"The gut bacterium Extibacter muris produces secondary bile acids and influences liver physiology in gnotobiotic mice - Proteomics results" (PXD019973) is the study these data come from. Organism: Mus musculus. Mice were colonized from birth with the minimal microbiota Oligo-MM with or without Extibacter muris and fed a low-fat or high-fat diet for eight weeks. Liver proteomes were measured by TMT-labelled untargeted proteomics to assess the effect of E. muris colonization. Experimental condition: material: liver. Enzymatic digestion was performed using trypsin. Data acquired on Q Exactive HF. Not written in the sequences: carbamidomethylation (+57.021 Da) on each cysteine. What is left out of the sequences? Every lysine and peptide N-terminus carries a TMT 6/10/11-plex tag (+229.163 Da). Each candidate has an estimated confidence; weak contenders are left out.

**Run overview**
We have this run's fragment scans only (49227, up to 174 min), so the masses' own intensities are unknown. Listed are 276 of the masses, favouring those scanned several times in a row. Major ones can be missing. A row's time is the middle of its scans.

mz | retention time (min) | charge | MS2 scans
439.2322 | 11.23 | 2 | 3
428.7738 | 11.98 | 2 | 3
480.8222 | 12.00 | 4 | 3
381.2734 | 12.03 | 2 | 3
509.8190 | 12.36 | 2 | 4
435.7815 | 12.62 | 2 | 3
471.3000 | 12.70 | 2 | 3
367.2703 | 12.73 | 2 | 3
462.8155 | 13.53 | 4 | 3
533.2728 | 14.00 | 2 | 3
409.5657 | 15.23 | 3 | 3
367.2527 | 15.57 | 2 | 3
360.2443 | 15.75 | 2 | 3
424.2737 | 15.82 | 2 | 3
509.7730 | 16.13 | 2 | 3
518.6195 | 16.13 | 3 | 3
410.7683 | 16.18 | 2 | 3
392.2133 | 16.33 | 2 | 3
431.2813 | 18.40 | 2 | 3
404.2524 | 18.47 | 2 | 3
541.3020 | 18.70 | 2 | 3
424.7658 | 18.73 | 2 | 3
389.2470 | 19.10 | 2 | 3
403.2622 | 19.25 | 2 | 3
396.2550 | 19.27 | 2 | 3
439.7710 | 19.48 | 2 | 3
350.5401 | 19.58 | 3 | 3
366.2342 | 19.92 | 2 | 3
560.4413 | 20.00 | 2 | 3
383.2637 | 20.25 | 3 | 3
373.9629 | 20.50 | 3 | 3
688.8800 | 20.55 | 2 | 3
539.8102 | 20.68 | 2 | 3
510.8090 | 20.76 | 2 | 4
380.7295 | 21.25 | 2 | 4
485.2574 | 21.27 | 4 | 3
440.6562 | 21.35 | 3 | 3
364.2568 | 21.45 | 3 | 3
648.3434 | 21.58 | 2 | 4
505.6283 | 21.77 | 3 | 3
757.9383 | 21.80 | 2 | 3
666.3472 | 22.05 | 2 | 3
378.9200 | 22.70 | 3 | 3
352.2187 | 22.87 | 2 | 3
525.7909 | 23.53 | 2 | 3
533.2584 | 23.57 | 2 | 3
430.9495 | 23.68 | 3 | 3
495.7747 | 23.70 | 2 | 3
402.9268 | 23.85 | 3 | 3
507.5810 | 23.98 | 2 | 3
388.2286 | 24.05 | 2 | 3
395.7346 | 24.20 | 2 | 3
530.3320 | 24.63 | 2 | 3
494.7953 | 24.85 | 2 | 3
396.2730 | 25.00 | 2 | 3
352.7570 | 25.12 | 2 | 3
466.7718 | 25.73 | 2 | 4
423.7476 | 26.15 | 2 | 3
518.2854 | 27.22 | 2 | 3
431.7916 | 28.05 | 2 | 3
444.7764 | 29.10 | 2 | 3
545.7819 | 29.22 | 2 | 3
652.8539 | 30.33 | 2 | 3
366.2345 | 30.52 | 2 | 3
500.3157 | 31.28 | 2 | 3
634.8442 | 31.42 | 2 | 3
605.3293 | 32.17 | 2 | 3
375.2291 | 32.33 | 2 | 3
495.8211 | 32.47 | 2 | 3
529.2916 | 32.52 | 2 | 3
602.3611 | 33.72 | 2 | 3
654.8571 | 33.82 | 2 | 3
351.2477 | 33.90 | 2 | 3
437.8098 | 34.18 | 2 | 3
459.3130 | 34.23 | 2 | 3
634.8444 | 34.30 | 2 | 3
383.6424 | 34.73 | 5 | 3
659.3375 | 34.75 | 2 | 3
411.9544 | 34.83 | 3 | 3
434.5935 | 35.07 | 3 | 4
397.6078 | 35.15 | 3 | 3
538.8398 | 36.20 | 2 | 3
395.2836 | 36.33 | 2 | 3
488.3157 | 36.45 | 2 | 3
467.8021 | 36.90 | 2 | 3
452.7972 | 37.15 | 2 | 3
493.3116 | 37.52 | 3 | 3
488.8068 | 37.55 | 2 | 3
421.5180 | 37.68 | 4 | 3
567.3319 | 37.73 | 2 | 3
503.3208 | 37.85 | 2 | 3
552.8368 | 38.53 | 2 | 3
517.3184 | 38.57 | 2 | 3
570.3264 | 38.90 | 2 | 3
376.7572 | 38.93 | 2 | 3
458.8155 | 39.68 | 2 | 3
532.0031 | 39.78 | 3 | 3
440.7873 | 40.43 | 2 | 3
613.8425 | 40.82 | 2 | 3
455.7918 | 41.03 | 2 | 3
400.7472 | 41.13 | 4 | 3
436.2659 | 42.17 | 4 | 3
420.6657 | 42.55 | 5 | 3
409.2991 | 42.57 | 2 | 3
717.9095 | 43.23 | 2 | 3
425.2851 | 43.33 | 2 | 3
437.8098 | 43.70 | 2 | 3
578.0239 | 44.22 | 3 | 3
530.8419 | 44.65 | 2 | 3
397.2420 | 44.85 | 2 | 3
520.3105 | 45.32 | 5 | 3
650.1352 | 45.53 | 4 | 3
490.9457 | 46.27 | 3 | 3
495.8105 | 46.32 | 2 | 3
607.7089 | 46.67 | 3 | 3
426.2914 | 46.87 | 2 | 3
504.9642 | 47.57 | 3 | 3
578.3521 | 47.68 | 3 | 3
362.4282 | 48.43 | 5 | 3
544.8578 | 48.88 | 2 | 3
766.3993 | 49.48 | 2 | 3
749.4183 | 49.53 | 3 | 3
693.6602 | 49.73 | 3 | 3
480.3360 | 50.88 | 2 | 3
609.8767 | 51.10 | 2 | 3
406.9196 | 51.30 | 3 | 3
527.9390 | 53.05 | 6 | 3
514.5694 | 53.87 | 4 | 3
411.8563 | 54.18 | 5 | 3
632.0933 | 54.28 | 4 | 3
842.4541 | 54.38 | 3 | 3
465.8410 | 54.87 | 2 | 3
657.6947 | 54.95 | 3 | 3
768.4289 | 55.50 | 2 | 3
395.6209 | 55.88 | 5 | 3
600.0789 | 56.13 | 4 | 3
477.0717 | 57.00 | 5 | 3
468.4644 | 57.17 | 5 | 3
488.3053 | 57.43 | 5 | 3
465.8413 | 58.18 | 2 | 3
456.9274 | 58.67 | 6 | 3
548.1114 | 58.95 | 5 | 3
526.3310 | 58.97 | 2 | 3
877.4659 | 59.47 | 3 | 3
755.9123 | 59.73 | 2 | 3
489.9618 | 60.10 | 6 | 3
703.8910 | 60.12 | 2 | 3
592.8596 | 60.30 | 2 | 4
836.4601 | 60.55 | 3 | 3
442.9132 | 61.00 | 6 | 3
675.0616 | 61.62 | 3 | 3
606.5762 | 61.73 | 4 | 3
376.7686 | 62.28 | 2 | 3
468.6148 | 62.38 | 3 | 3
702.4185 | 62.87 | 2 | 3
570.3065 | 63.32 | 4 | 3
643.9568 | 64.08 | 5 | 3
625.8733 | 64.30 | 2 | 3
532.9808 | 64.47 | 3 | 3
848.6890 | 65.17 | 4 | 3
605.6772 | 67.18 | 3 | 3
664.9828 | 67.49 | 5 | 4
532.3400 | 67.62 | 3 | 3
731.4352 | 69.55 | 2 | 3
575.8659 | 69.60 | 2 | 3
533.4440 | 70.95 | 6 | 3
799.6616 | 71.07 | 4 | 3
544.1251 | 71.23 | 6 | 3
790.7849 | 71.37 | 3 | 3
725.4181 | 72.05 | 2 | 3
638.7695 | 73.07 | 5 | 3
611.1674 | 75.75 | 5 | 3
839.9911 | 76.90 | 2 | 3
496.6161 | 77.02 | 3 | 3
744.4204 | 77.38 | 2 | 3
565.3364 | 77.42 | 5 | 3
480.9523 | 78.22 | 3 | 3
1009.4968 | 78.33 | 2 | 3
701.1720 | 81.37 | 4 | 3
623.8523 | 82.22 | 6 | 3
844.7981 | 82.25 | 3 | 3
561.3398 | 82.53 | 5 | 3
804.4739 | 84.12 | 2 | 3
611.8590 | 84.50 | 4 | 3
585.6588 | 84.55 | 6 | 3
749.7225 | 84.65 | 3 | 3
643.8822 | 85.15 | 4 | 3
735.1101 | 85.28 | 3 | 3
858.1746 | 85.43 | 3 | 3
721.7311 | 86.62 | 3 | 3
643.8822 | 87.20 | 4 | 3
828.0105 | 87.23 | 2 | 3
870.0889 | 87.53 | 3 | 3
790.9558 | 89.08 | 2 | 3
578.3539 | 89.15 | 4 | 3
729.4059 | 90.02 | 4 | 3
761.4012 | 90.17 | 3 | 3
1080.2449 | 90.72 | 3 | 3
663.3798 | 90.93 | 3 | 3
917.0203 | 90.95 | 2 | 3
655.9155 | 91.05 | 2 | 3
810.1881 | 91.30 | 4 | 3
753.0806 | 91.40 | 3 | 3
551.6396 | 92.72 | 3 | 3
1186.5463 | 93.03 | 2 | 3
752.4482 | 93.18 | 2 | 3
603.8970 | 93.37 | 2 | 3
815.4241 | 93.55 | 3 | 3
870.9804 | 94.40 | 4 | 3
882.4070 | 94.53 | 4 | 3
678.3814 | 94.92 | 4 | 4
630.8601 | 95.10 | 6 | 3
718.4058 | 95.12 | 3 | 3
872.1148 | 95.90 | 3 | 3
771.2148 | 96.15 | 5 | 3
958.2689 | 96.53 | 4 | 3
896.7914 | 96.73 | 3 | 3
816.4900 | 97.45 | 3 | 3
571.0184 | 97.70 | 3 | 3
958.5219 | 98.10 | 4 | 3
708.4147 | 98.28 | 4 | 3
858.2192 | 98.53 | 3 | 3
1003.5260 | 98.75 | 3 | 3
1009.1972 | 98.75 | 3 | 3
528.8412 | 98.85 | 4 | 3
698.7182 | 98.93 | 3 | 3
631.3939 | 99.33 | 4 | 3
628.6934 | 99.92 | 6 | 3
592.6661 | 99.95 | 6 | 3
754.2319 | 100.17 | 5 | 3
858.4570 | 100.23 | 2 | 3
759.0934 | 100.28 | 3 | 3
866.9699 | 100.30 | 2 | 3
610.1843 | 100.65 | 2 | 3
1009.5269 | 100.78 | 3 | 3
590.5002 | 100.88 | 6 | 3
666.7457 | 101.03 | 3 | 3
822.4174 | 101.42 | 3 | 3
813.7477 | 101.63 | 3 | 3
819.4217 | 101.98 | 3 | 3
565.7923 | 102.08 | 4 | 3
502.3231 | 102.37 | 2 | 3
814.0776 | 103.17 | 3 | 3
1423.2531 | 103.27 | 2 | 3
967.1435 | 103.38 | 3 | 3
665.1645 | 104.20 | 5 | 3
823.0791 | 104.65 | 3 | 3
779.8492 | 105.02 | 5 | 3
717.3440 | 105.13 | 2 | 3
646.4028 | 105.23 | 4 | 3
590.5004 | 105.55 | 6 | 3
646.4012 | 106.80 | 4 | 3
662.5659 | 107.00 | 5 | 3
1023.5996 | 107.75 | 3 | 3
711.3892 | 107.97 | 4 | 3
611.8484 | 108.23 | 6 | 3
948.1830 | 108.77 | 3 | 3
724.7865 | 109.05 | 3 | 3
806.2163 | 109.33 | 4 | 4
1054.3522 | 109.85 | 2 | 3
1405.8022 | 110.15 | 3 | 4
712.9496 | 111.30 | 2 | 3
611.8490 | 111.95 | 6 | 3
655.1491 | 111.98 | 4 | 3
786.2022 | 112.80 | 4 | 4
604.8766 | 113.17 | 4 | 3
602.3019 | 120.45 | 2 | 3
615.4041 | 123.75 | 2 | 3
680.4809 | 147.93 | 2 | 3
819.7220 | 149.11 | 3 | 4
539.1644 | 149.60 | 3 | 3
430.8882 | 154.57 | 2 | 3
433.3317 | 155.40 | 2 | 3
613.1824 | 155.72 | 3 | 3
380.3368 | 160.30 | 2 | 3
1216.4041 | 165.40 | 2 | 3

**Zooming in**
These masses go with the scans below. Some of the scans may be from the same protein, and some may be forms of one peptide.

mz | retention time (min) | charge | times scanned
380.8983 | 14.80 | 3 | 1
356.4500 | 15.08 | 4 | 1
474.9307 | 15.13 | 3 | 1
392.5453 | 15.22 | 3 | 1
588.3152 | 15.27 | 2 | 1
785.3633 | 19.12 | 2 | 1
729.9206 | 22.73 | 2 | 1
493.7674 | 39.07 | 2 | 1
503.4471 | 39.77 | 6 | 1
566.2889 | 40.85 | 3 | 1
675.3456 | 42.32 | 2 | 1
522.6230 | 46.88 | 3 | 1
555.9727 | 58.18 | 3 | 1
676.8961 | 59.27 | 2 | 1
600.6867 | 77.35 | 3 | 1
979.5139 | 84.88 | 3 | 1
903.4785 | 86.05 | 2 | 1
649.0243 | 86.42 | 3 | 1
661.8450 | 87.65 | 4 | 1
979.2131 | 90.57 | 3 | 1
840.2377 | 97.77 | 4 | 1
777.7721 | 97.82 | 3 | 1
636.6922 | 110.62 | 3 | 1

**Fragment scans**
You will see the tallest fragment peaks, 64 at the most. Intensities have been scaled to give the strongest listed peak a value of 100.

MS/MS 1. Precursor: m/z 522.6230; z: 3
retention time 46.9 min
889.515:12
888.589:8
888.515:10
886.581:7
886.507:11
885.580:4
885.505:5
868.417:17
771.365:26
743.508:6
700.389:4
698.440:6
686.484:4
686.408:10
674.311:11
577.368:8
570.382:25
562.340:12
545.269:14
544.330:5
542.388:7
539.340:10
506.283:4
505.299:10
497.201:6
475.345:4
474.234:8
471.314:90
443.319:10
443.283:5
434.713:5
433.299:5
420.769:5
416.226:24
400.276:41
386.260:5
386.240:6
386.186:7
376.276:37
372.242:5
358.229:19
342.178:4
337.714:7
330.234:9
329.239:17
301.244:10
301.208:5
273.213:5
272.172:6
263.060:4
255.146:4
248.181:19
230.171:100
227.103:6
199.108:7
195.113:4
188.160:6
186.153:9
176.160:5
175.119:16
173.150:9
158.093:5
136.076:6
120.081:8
Rank 1: VAAVQPPEEGPSR
P(correct): 98%
Other candidates: none found
From: Eukaryotic translation initiation factor 4B (Eif4b, Q8BGD9)
Ion assignments: y(1) (175.119) | y(4) (416.226) | y(5) (545.269) | y(6) (674.311) | y(7) (771.365) | y(7) 2+ (386.186) | y(8) (868.417) | y(8) 2+ (434.713) | b(1) (329.239) | b(2) (400.276) | b(3) (471.314) | b(4) (570.382) | b(5) (698.440) | y(1)-NH3 (158.093) | y(3)-NH3 (342.178) | a(1) (301.244) | a(3) (443.319) | a(4) (542.388) | internal-PP (195.113) | internal-PE-CO (199.108) | internal-PE (227.103) | intact tag (230.171)

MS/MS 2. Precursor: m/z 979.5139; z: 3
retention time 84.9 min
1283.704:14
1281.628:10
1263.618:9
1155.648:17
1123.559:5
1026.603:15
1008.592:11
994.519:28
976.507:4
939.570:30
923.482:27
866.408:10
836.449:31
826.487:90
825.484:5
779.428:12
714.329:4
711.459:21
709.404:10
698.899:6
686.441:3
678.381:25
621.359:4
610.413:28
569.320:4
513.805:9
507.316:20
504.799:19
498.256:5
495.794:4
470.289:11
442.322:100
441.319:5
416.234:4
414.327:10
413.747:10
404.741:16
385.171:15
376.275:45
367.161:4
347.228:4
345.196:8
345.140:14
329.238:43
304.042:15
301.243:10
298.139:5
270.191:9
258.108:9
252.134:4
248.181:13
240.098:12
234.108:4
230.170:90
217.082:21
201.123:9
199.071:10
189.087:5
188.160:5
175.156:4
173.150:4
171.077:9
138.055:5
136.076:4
Rank 1: VIPATDLSEQISTAGTEASGTGNMK
P(correct): 99%
Other candidates: none found
From: Glycogen phosphorylase, liver form (Pygl, Q9ET01)
Ion assignments: y(1) (376.275) | y(2) (507.316) | y(3) (621.359) | y(4) (678.381) | y(5) (779.428) | y(6) (836.449) | y(7) (923.482) | y(8) (994.519) | y(9) (1123.559) | y(11) (1281.628) | b(1) (329.238) | b(2) (442.322) | b(4) (610.413) | b(5) (711.459) | b(6) (826.487) | b(7) (939.570) | b(8) (1026.603) | b(9) (1155.648) | b(10) (1283.704) | y(8)-H2O (976.507) | y(11)-H2O (1263.618) | b(8)-H2O (1008.592) | a(1) (301.243) | a(2) (414.327) | internal-ST-H2O (171.077) | internal-ST (189.087) | internal-TD-H2O (199.071) | internal-LS (201.123) | internal-TD (217.082) | internal-EQ-H2O (240.098) | internal-EQ (258.108) | internal-SEQ (345.140) | internal-PATD (385.171) | internal-PATDL (498.256) | intact tag (230.170)

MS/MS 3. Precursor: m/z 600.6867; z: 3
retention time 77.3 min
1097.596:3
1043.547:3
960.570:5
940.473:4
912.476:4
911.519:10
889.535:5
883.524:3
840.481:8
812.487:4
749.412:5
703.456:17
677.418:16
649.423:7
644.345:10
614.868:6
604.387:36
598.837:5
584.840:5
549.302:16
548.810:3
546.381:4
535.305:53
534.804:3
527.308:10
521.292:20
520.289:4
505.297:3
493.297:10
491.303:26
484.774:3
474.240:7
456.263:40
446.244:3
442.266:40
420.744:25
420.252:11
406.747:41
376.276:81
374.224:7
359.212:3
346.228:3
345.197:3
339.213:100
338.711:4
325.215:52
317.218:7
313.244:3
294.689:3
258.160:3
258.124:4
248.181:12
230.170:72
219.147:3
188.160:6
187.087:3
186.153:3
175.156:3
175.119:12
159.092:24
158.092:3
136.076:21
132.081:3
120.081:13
Rank 1: unidentified

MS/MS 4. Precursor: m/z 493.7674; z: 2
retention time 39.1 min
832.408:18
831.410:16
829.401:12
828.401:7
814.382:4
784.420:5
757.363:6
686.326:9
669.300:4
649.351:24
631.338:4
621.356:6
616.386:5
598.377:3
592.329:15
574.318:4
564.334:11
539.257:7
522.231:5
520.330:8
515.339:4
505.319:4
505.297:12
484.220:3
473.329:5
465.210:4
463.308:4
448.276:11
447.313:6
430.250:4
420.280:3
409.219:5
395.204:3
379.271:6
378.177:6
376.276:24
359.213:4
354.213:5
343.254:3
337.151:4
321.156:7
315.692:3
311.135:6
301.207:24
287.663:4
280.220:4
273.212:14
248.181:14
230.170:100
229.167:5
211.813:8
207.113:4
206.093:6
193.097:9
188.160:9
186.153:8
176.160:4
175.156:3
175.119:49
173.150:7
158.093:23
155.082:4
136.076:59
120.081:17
Rank 1: AFGSGYR
P(correct): 99%
Other candidates: none found
From: Eukaryotic translation initiation factor 4B (Eif4b, Q8BGD9)
Ion assignments: y(1) (175.119) | y(3) (395.204) | y(5) (539.257) | y(6) (686.326) | b(1) (301.207) | b(2) (448.276) | b(3) (505.297) | b(4) (592.329) | b(5) (649.351) | y(1)-NH3 (158.093) | y(2)-NH3 (321.156) | y(3)-NH3 (378.177) | y(4)-NH3 (465.210) | y(5)-NH3 (522.231) | y(6)-NH3 (669.300) | b(4)-H2O (574.318) | b(5)-H2O (631.338) | a(1) (273.212) | a(2) (420.280) | a(4) (564.334) | a(5) (621.356) | Imm-F (120.081) | Imm-Y (136.076) | intact tag (230.170)

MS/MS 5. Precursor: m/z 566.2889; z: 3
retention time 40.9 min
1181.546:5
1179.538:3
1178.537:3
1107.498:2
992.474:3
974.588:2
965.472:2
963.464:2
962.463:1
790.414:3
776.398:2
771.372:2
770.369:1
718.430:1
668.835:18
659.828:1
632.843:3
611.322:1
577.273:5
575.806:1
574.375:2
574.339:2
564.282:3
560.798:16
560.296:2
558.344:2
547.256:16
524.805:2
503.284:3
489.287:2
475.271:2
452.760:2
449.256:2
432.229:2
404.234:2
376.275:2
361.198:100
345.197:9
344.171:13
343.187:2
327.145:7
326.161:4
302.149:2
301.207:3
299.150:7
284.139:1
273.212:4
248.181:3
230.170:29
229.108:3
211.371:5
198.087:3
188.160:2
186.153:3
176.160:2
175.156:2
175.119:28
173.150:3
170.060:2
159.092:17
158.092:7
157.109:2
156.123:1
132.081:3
Rank 1: DSDKTDTDWR
P(correct): 99%
Other candidates: none found
From: Eukaryotic translation initiation factor 4B (Eif4b, Q8BGD9)
Ion assignments: y(1) (175.119) | y(2) (361.198) | y(4) (577.273) | y(7) 2+ (575.806) | b(1) (345.197) | b(2) (432.229) | b(3) (547.256) | b(4) 2+ (452.760) | b(5) 2+ (503.284) | b(6) 2+ (560.798) | b(7) 2+ (611.322) | b(8) 2+ (668.835) | y(1)-H2O (157.109) | y(1)-NH3 (158.092) | y(2)-H2O (343.187) | y(2)-NH3 (344.171) | b(8)-H2O 2+ (659.828) | a(2) (404.234) | internal-DKT (574.339) | Imm-W (159.092) | intact tag (230.170)

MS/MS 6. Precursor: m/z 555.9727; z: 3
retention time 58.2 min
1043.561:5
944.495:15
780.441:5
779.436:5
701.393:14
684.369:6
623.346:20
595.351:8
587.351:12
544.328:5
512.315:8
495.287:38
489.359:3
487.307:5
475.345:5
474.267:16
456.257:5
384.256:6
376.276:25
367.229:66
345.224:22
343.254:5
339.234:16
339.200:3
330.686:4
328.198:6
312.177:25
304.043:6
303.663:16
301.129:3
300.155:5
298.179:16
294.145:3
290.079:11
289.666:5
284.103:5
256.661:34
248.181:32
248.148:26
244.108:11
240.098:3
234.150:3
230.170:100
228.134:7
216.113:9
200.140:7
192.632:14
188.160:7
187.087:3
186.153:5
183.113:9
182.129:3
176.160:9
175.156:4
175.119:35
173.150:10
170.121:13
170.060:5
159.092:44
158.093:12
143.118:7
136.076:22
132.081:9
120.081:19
Rank 1: HQQVGWNLEGLR
P(correct): 99%
Other candidates: none found
From: Apolipoprotein A-V (Apoa5, Q8C7G5)
Ion assignments: y(1) (175.119) | y(3) (345.224) | y(4) (474.267) | y(5) (587.351) | y(6) (701.393) | y(8) (944.495) | y(9) (1043.561) | b(1) (367.229) | b(2) (495.287) | b(2) 2+ (248.148) | b(3) (623.346) | b(3) 2+ (312.177) | b(5) (779.436) | y(1)-NH3 (158.093) | y(3)-NH3 (328.198) | y(4)-H2O (456.257) | y(6)-NH3 (684.369) | b(3)-NH3 2+ (303.663) | a(1) (339.234) | a(3) (595.351) | internal-QV-CO (200.140) | internal-GW-CO (216.113) | internal-QV (228.134) | internal-GW (244.108) | internal-LEG (300.155) | internal-WN (301.129) | Imm-W (159.092) | intact tag (230.170)

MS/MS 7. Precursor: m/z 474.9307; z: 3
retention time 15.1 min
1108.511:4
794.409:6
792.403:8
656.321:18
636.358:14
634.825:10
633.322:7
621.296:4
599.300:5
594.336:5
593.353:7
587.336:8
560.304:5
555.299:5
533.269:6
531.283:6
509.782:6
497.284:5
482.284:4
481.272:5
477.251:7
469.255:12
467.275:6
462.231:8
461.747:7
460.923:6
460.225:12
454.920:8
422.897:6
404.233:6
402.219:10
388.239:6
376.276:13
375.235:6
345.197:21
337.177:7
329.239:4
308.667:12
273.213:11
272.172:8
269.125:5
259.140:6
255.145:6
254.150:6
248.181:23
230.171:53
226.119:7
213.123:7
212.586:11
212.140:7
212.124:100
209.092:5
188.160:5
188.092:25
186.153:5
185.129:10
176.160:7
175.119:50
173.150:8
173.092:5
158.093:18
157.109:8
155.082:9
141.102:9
Rank 1: DDRGPPQRPR
P(correct): 99%
Other candidates: none found
From: Eukaryotic translation initiation factor 4B (Eif4b, Q8BGD9)
Ion assignments: y(1) (175.119) | y(2) (272.172) | y(7) 2+ (404.233) | y(8) 2+ (482.284) | b(1) (345.197) | b(2) (460.225) | b(3) 2+ (308.667) | b(4) 2+ (337.177) | y(1)-H2O (157.109) | y(1)-NH3 (158.093) | y(2)-NH3 (255.145) | y(5)-NH3 (636.358) | y(9)-NH3 2+ (531.283) | b(3)-NH3 (599.300) | b(4)-NH3 (656.321) | precursor-NH3 3+ (469.255) | intact tag (230.171)

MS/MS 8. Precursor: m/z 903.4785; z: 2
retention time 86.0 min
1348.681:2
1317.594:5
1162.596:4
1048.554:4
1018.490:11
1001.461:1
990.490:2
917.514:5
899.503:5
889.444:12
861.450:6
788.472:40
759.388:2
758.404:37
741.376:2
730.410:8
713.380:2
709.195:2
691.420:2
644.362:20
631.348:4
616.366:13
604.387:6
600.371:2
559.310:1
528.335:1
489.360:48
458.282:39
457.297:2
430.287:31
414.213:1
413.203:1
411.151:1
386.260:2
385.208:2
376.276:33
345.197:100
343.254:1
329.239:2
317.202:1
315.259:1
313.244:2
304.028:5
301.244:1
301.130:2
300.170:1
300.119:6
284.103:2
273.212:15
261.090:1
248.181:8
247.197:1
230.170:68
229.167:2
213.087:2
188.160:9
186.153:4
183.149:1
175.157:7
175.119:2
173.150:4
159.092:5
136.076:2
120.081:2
Rank 1: DIWNMEPSDLK
P(correct): 99%
Other candidates: none found
From: Glycogen phosphorylase, liver form (Pygl, Q9ET01)
Ion assignments: y(1) (376.276) | y(2) (489.360) | y(3) (604.387) | y(4) (691.420) | y(5) (788.472) | y(6) (917.514) | y(7) (1048.554) | y(8) (1162.596) | y(9) (1348.681) | b(1) (345.197) | b(2) (458.282) | b(3) (644.362) | b(4) (758.404) | b(5) (889.444) | b(6) (1018.490) | b(9) (1317.594) | y(6)-H2O (899.503) | b(4)-NH3 (741.376) | b(6)-NH3 (1001.461) | a(1) (317.202) | a(2) (430.287) | a(3) (616.366) | a(4) (730.410) | a(5) (861.450) | a(6) (990.490) | internal-ME (261.090) | internal-PSD (300.119) | internal-IW (300.170) | internal-WN (301.130) | internal-PSDL (413.203) | internal-IWN (414.213) | Imm-W (159.092) | intact tag (230.170)

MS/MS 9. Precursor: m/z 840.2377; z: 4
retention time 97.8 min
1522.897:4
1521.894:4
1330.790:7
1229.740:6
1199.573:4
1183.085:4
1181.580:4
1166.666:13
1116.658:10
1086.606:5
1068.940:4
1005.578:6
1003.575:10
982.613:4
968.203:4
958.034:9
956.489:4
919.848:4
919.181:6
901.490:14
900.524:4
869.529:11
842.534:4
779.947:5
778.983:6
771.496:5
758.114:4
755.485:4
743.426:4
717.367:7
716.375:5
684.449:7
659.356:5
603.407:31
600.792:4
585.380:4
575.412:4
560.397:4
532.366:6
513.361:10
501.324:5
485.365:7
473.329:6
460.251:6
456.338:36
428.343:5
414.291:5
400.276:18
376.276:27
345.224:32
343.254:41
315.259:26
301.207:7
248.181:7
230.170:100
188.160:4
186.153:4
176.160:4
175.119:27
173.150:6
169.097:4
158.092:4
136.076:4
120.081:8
Rank 1: IIFPAAEDKDQDLITIIGKEDAVR
P(correct): 99%
Other candidates: none found
From: Vigilin (Hdlbp, Q8VDJ3)
Ion assignments: y(1) (175.119) | y(3) (345.224) | y(4) (460.251) | y(7) (1003.575) | y(8) (1116.658) | y(9) (1229.740) | y(10) (1330.790) | y(12) 2+ (778.983) | y(14) 2+ (900.524) | y(16) 3+ (758.114) | y(21) 3+ (919.181) | y(22) 3+ (968.203) | b(1) (343.254) | b(2) (456.338) | b(3) (603.407) | b(5) (771.496) | b(6) (842.534) | b(8) (1086.606) | b(10) 2+ (779.947) | b(12) 2+ (901.490) | b(13) 2+ (958.034) | y(1)-NH3 (158.092) | b(14)-H2O 2+ (1005.578) | a(1) (315.259) | a(2) (428.343) | a(3) (575.412) | internal-PA (169.097) | internal-GKED (659.356) | internal-DKDQ (716.375) | internal-EDKD (717.367) | Imm-F (120.081) | intact tag (230.170)

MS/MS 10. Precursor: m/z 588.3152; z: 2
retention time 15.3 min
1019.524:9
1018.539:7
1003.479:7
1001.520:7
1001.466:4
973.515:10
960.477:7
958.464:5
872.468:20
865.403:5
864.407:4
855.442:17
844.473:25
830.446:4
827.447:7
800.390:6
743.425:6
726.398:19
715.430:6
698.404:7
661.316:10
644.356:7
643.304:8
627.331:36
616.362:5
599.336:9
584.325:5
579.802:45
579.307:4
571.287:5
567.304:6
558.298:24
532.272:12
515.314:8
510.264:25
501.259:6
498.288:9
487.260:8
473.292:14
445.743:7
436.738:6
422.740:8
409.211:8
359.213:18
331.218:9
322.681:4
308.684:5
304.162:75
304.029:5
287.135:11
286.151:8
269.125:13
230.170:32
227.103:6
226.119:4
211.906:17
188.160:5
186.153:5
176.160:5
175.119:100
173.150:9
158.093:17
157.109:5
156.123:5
Rank 1: EREVEER
P(correct): 99%
Other candidates: none found
From: Eukaryotic translation initiation factor 4B (Eif4b, Q8BGD9)
Ion assignments: y(1) (175.119) | y(2) (304.162) | y(4) (532.272) | y(5) (661.316) | y(6) 2+ (409.211) | b(1) (359.213) | b(2) (515.314) | b(3) (644.356) | b(4) (743.425) | b(5) (872.468) | b(5) 2+ (436.738) | b(6) 2+ (501.259) | y(1)-H2O (157.109) | y(1)-NH3 (158.093) | y(2)-H2O (286.151) | y(2)-NH3 (287.135) | y(5)-H2O (643.304) | y(6)-NH3 (800.390) | b(2)-NH3 (498.288) | b(3)-NH3 (627.331) | b(4)-NH3 (726.398) | b(5)-NH3 (855.442) | a(1) (331.218) | a(3) (616.362) | a(4) (715.430) | a(5) (844.473) | precursor-H2O 2+ (579.307) | precursor-NH3 2+ (579.802) | intact tag (230.170)

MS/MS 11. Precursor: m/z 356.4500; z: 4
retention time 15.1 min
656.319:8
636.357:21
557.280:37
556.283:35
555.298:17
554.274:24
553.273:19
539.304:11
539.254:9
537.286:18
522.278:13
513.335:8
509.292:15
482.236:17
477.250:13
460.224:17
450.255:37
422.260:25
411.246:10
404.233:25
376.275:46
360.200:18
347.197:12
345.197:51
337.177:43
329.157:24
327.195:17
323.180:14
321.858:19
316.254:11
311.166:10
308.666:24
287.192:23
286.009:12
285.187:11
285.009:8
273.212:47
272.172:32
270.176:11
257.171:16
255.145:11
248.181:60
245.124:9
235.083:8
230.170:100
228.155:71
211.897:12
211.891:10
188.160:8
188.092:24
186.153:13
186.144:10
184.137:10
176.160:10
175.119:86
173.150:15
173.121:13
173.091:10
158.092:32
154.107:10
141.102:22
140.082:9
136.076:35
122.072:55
Same neutral mass as scan 7, at another charge and at about the same time. The peaks in common include that scan's b(1), b(2), b(3) 2+, b(4) 2+, y(1), y(2) and y(7) 2+.
Rank 1: DDRGPPQRPR
P(correct): 99%
Other candidates: none found
From: Eukaryotic translation initiation factor 4B (Eif4b, Q8BGD9)
Ion assignments: y(1) (175.119) | y(2) (272.172) | y(5) 2+ (327.195) | y(7) 2+ (404.233) | y(8) 3+ (321.858) | y(9) 3+ (360.200) | b(1) (345.197) | b(2) (460.224) | b(3) 2+ (308.666) | b(4) 2+ (337.177) | y(1)-NH3 (158.092) | y(2)-NH3 (255.145) | y(3)-NH3 (411.246) | y(4)-NH3 (539.304) | y(5)-NH3 (636.357) | b(4)-NH3 (656.319) | internal-DRG (329.157) | intact tag (230.170)

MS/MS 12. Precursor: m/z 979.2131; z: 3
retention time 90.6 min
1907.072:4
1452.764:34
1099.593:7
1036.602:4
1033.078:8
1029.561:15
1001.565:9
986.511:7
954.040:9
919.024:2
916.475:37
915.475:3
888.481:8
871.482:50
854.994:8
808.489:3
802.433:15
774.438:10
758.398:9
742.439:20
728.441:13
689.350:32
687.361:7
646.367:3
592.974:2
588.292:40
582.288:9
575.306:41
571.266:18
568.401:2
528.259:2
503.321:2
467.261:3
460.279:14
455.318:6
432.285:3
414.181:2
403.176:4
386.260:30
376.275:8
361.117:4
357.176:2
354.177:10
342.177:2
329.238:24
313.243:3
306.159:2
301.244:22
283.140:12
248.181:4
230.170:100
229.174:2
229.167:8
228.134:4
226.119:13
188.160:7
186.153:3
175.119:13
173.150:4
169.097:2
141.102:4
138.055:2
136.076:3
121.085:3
Rank 1: VMDNLNLPKPQQIDIAVPANMR
P(correct): 99%
Other candidates: none found
From: Persulfide dioxygenase ETHE1, mitochondrial (Ethe1, Q9DCM0)
Ion assignments: y(1) (175.119) | y(2) (306.159) | y(5) (588.292) | y(6) (687.361) | y(7) (758.398) | y(8) (871.482) | y(9) (986.511) | y(10) (1099.593) | y(13) (1452.764) | y(15) (1907.072) | y(15) 2+ (954.040) | b(1) (329.238) | b(2) (460.279) | b(3) (575.306) | b(4) (689.350) | b(5) (802.433) | b(6) (916.475) | b(7) (1029.561) | b(9) 2+ (742.439) | b(11) 2+ (854.994) | b(12) 2+ (919.024) | b(14) 2+ (1033.078) | y(3)-NH3 (403.176) | y(5)-NH3 (571.266) | a(1) (301.244) | a(2) (432.285) | a(5) (774.438) | a(6) (888.481) | a(7) (1001.565) | internal-PA-CO (141.102) | internal-PA (169.097) | internal-PQ (226.119) | internal-NL (228.134) | internal-PAN (283.140) | internal-NLN (342.177) | internal-PQQ (354.177) | internal-QID (357.176) | internal-MDN (361.117) | internal-PANM (414.181) | internal-PK (455.318) | internal-PQQI (467.261) | internal-LPK (568.401) | internal-PQQID (582.288) | internal-PKPQQ (808.489) | intact tag (230.170)

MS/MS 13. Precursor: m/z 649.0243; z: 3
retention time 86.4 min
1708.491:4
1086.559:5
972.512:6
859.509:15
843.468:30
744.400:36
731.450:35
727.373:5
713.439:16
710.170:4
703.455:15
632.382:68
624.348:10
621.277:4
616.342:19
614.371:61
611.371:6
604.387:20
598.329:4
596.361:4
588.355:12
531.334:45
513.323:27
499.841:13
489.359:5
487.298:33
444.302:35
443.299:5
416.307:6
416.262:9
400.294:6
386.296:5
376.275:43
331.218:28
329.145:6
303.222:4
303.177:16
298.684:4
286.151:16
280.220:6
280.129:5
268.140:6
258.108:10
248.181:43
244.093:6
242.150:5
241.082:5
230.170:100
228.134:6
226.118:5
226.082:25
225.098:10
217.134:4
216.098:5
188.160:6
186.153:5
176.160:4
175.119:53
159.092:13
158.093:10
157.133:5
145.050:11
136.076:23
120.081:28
Rank 1: TLSTVQNEVQEALQR
P(correct): 99%
Other candidates: none found
From: Nucleoprotein TPR (Tpr, F6ZDS4)
Ion assignments: y(1) (175.119) | y(2) (303.177) | y(3) (416.262) | y(4) (487.298) | y(5) (616.342) | y(6) (744.400) | y(7) (843.468) | y(8) (972.512) | y(9) (1086.559) | b(1) (331.218) | b(2) (444.302) | b(3) (531.334) | b(4) (632.382) | b(5) (731.450) | b(6) (859.509) | y(1)-NH3 (158.093) | y(2)-NH3 (286.151) | y(5)-H2O (598.329) | y(6)-NH3 (727.373) | b(3)-H2O (513.323) | b(4)-H2O (614.371) | b(5)-H2O (713.439) | a(1) (303.222) | a(2) (416.307) | a(4) (604.387) | a(5) (703.455) | internal-NE-CO (216.098) | internal-NE-H2O (226.082) | internal-VQ (228.134) | internal-LQ (242.150) | internal-NE (244.093) | internal-QE (258.108) | internal-QEA (329.145) | intact tag (230.170)

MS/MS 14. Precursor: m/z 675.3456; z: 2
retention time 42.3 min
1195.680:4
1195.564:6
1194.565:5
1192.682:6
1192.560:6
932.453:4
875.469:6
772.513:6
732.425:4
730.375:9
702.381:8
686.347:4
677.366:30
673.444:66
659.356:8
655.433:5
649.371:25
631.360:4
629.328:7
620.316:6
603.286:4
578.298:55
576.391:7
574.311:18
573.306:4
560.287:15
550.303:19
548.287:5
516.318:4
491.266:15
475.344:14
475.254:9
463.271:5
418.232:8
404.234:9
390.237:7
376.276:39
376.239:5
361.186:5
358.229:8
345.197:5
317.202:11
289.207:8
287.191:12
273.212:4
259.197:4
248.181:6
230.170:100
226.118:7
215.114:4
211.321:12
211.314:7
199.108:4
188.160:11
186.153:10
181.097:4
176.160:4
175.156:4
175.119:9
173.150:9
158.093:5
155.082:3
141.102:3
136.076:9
Rank 1: GMGPGTPAGYGR
P(correct): 90%
Other candidates: none found
From: Splicing factor, proline- and glutamine-rich (Sfpq, Q8VIJ6)
Ion assignments: y(1) (175.119) | y(6) (620.316) | y(7) 2+ (361.186) | y(10) (932.453) | b(1) (287.191) | b(2) (418.232) | b(3) (475.254) | b(5) (629.328) | b(6) (730.375) | y(1)-NH3 (158.093) | y(2)-NH3 (215.114) | y(6)-NH3 (603.286) | a(1) (259.197) | a(2) (390.237) | a(6) (702.381) | Imm-Y (136.076) | intact tag (230.170)

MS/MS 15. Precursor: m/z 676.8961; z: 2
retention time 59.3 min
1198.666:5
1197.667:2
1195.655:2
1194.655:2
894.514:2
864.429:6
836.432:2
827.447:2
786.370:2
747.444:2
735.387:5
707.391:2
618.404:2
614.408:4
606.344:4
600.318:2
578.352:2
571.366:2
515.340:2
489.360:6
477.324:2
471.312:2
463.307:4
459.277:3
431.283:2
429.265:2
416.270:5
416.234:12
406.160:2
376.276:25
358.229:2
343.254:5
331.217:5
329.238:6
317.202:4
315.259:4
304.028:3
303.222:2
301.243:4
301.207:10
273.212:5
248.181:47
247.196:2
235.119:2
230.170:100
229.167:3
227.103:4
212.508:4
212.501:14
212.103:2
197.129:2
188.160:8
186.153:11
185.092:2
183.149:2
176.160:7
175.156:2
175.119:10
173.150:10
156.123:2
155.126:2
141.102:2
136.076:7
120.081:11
Rank 1: TQFEELK
P(correct): 99%
Other candidates: none found
From: Nucleoprotein TPR (Tpr, F6ZDS4)
Ion assignments: y(1) (376.276) | y(2) (489.360) | y(3) (618.404) | y(4) (747.444) | y(5) (894.514) | b(1) (331.217) | b(2) (459.277) | b(3) (606.344) | b(4) (735.387) | b(5) (864.429) | a(1) (303.222) | a(2) (431.283) | a(3) (578.352) | a(4) (707.391) | a(5) (836.432) | Imm-F (120.081) | intact tag (230.170)

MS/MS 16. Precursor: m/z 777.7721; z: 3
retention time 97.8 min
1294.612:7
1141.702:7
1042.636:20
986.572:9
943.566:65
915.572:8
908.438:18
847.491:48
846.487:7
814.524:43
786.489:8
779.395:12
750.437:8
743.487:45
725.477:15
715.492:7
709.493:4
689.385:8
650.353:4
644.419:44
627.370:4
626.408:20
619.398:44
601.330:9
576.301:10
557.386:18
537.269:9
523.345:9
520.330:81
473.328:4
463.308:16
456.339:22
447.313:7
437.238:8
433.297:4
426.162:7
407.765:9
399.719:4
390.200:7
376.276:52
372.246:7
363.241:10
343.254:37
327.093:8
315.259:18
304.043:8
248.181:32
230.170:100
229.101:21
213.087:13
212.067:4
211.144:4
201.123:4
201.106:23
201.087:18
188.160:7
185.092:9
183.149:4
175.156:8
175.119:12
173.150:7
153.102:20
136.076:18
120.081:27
Rank 1: LITSVAEVVNNDPMVGSK
P(correct): 99%
Other candidates: none found
From: Glycogen phosphorylase, liver form (Pygl, Q9ET01)
Ion assignments: y(1) (376.276) | y(2) (463.308) | y(3) (520.330) | y(4) (619.398) | y(5) (750.437) | y(6) (847.491) | b(1) (343.254) | b(2) (456.339) | b(3) (557.386) | b(4) (644.419) | b(5) (743.487) | b(6) (814.524) | b(7) (943.566) | b(8) (1042.636) | b(9) (1141.702) | b(4)-H2O (626.408) | b(5)-H2O (725.477) | a(1) (315.259) | a(5) (715.492) | a(7) (915.572) | internal-DP-CO (185.092) | internal-AE (201.087) | internal-PM-CO (201.106) | internal-DP (213.087) | internal-PM (229.101) | intact tag (230.170)

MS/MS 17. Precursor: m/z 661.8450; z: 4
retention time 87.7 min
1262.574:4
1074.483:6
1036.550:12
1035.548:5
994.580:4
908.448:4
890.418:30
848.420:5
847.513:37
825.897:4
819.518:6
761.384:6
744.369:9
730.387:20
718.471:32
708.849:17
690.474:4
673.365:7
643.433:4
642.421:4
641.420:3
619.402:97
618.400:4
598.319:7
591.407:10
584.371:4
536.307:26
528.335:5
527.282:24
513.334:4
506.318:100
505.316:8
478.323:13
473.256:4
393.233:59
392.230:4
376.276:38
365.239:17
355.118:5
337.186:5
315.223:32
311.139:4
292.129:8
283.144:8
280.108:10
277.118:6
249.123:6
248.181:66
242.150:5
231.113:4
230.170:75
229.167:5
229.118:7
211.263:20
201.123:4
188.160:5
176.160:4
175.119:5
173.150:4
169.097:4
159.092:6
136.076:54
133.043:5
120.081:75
Rank 1: no reliable match

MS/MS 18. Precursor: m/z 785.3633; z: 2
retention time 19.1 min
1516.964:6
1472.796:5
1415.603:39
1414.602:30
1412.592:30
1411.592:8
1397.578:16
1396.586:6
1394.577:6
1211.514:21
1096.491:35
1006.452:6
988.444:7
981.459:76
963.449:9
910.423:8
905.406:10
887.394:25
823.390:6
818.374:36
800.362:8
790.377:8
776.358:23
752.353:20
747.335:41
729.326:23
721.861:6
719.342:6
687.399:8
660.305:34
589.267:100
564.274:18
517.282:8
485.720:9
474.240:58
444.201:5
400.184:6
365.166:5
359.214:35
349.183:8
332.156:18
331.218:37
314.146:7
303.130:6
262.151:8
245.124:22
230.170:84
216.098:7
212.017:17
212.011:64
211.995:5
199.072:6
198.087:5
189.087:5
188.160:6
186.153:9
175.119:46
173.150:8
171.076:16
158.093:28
Rank 1: EDDASASTSQSSR
P(correct): 99%
Other candidates: none found
From: Eukaryotic translation initiation factor 4B (Eif4b, Q8BGD9)
Ion assignments: y(1) (175.119) | y(2) (262.151) | y(3) (349.183) | y(5) (564.274) | y(7) (752.353) | y(8) (823.390) | y(9) (910.423) | y(10) (981.459) | y(11) (1096.491) | y(12) (1211.514) | b(1) (359.214) | b(2) (474.240) | b(3) (589.267) | b(4) (660.305) | b(5) (747.335) | b(6) (818.374) | b(7) (905.406) | b(8) (1006.452) | y(1)-NH3 (158.093) | y(2)-NH3 (245.124) | y(3)-NH3 (332.156) | y(10)-H2O (963.449) | b(5)-H2O (729.326) | b(6)-H2O (800.362) | b(7)-H2O (887.394) | b(8)-H2O (988.444) | a(1) (331.218) | a(5) (719.342) | a(6) (790.377) | precursor-H2O 2+ (776.358) | internal-ST-H2O (171.076) | internal-ST (189.087) | internal-SQ-H2O (198.087) | internal-SQ (216.098) | internal-SQS (303.130) | intact tag (230.170)

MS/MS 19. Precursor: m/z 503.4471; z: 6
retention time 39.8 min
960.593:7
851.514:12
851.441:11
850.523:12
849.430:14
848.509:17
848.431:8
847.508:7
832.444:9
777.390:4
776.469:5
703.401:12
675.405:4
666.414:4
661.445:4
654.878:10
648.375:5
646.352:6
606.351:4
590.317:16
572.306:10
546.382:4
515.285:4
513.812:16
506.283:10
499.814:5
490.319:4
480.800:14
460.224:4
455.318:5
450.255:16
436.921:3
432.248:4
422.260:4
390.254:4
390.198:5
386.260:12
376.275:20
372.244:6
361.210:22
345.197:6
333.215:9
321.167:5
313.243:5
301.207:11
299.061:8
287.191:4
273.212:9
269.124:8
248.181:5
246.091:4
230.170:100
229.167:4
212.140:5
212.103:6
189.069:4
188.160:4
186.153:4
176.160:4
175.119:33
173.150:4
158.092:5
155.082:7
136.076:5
Rank 1: MPGGPKPGGGPGMGAPGGHPKPPHR
P(correct): 90%
Other candidates: none found
From: Splicing factor, proline- and glutamine-rich (Sfpq, Q8VIJ6)
Ion assignments: y(1) (175.119) | y(4) (506.283) | y(6) (960.593) | y(6) 2+ (480.800) | y(9) 2+ (606.351) | y(10) 2+ (654.878) | y(10) 3+ (436.921) | b(1) (361.210) | b(3) (515.285) | b(4) (572.306) | b(6) 2+ (513.812) | y(1)-NH3 (158.092) | a(1) (333.215) | internal-PGG (212.103) | internal-GMG (246.091) | internal-PGGG (269.124) | internal-PGGPK (666.414) | intact tag (230.170)

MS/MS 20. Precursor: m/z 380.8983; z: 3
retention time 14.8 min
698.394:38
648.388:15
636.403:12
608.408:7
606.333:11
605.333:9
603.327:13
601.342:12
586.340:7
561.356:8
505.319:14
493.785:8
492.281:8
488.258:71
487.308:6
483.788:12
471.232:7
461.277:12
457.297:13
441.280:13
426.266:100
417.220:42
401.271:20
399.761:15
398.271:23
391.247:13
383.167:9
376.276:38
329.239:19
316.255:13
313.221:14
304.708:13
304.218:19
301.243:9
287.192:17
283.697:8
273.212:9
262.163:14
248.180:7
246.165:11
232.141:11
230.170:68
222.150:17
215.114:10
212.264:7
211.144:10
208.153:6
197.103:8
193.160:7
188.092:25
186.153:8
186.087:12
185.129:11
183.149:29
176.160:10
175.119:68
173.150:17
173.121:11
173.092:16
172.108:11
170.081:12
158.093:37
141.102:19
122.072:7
Rank 1: GRPIAGQGR
P(correct): 99%
Other candidates: none found
From: Copper chaperone for superoxide dismutase (Ccs, Q9WU84)
Ion assignments: y(1) (175.119) | y(2) (232.141) | y(4) (417.220) | y(5) (488.258) | y(6) (601.342) | y(7) (698.394) | b(1) (287.192) | b(2) 2+ (222.150) | b(6) 2+ (391.247) | b(8) 2+ (483.788) | y(1)-NH3 (158.093) | y(2)-NH3 (215.114) | y(5)-NH3 (471.232) | b(2)-NH3 (426.266) | b(3)-NH3 2+ (262.163) | b(4)-NH3 (636.403) | internal-PI-CO (183.149) | internal-IA (185.129) | internal-GQ (186.087) | internal-PI (211.144) | intact tag (230.170)

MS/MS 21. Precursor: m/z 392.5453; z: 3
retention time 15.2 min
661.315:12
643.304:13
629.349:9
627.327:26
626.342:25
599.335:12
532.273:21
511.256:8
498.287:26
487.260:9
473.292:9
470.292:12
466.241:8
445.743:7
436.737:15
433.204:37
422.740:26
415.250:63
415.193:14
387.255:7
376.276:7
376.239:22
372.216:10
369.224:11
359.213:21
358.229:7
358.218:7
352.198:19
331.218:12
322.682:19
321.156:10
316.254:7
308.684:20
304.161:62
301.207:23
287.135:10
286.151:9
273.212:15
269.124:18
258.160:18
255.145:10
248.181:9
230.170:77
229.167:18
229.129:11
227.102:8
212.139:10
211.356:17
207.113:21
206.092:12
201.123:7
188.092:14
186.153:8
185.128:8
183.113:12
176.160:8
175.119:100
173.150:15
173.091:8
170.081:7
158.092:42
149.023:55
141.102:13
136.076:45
Same neutral mass as scan 10, at another charge and at about the same time. Recurring here: that scan's b(1), b(5) 2+, y(1), y(2), y(4) and y(5).
Rank 1: EREVEER
P(correct): 99%
Other candidates: none found
From: Eukaryotic translation initiation factor 4B (Eif4b, Q8BGD9)
Ion assignments: y(1) (175.119) | y(2) (304.161) | y(3) (433.204) | y(4) (532.273) | y(5) (661.315) | b(1) (359.213) | b(2) 2+ (258.160) | b(3) 2+ (322.682) | b(4) 2+ (372.216) | b(5) 2+ (436.737) | y(1)-NH3 (158.092) | y(2)-H2O (286.151) | y(2)-NH3 (287.135) | y(3)-H2O (415.193) | y(5)-H2O (643.304) | b(2)-NH3 (498.287) | b(3)-H2O (626.342) | b(3)-NH3 (627.327) | a(1) (331.218) | intact tag (230.170)

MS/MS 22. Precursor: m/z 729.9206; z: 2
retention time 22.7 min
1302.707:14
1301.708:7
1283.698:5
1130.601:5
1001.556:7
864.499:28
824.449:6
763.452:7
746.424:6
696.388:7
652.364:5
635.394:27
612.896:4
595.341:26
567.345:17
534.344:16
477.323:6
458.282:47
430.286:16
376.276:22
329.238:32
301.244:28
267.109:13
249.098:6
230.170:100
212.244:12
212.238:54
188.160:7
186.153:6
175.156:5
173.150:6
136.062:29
Rank 1: VEHTQTGTK
P(correct): 99%
Other candidates: none found
From: Glycogen phosphorylase, liver form (Pygl, Q9ET01)
Ion assignments: y(1) (376.276) | y(2) (477.323) | y(3) (534.344) | y(4) (635.394) | y(5) (763.452) | y(6) (864.499) | y(7) (1001.556) | y(8) (1130.601) | b(1) (329.238) | b(2) (458.282) | b(3) (595.341) | b(4) (696.388) | b(5) (824.449) | y(5)-NH3 (746.424) | a(1) (301.244) | a(2) (430.286) | a(3) (567.345) | internal-EH-H2O (249.098) | internal-EH (267.109) | intact tag (230.170)

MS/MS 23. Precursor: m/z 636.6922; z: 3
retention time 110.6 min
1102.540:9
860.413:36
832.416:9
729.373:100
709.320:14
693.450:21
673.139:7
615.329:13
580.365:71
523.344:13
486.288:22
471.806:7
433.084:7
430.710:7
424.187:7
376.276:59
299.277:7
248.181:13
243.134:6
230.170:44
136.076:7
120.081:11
Rank 1: NAAENMLEILGFK
P(correct): 99%
Other candidates: none found
From: Double-stranded RNA-binding protein Staufen homolog 1 (Stau1, Q9Z108)
Ion assignments: y(1) (376.276) | y(2) (523.344) | y(3) (580.365) | y(4) (693.450) | b(3) (486.288) | b(4) (615.329) | b(5) (729.373) | b(6) (860.413) | b(8) (1102.540) | a(6) (832.416) | internal-LE (243.134) | Imm-F (120.081) | intact tag (230.170)

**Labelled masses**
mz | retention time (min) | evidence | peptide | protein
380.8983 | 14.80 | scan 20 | GRPIAGQGR | Ccs
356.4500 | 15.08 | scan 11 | DDRGPPQRPR | Eif4b
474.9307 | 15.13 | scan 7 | DDRGPPQRPR | Eif4b
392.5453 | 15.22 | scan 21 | EREVEER | Eif4b
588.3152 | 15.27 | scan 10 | EREVEER | Eif4b
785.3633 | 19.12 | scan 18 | EDDASASTSQSSR | Eif4b
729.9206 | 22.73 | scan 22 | VEHTQTGTK | Pygl
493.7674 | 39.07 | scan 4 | AFGSGYR | Eif4b
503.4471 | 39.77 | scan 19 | MPGGPKPGGGPGMGAPGGHPKPPHR | Sfpq
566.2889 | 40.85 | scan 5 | DSDKTDTDWR | Eif4b
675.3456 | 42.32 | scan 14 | GMGPGTPAGYGR | Sfpq
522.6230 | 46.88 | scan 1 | VAAVQPPEEGPSR | Eif4b
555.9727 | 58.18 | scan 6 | HQQVGWNLEGLR | Apoa5
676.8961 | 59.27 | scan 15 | TQFEELK | Tpr
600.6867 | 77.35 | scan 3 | no label | -
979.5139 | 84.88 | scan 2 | VIPATDLSEQISTAGTEASGTGNMK | Pygl
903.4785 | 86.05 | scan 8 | DIWNMEPSDLK | Pygl
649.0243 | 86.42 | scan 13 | TLSTVQNEVQEALQR | Tpr
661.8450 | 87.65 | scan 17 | no label | -
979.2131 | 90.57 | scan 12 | VMDNLNLPKPQQIDIAVPANMR | Ethe1
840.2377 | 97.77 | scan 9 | IIFPAAEDKDQDLITIIGKEDAVR | Hdlbp
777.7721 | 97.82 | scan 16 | LITSVAEVVNNDPMVGSK | Pygl
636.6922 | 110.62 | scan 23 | NAAENMLEILGFK | Stau1

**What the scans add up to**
- Scans 1, 4, 5, 7, 10, 11, 18 and 21: 6 peptides of Eukaryotic translation initiation factor 4B (Eif4b, Q8BGD9). These scans cover residues 191-200, 280-286, 324-333, 344-356, 373-379 and 512-524 of its 611 residues.
- Scans 2, 8, 16 and 22: 4 peptides of Glycogen phosphorylase, liver form (Pygl, Q9ET01). These scans cover residues 207-215, 623-640, 657-681 and 824-834 of its 850 residues.
- Scans 13 and 15: 2 peptides of Nucleoprotein TPR (Tpr, F6ZDS4). These scans cover residues 1113-1127 and 1517-1523 of its 2431 residues.
- Scans 14 and 19: 2 peptides of Splicing factor, proline- and glutamine-rich (Sfpq, Q8VIJ6). These scans cover residues 204-228 and 674-685 of its 699 residues.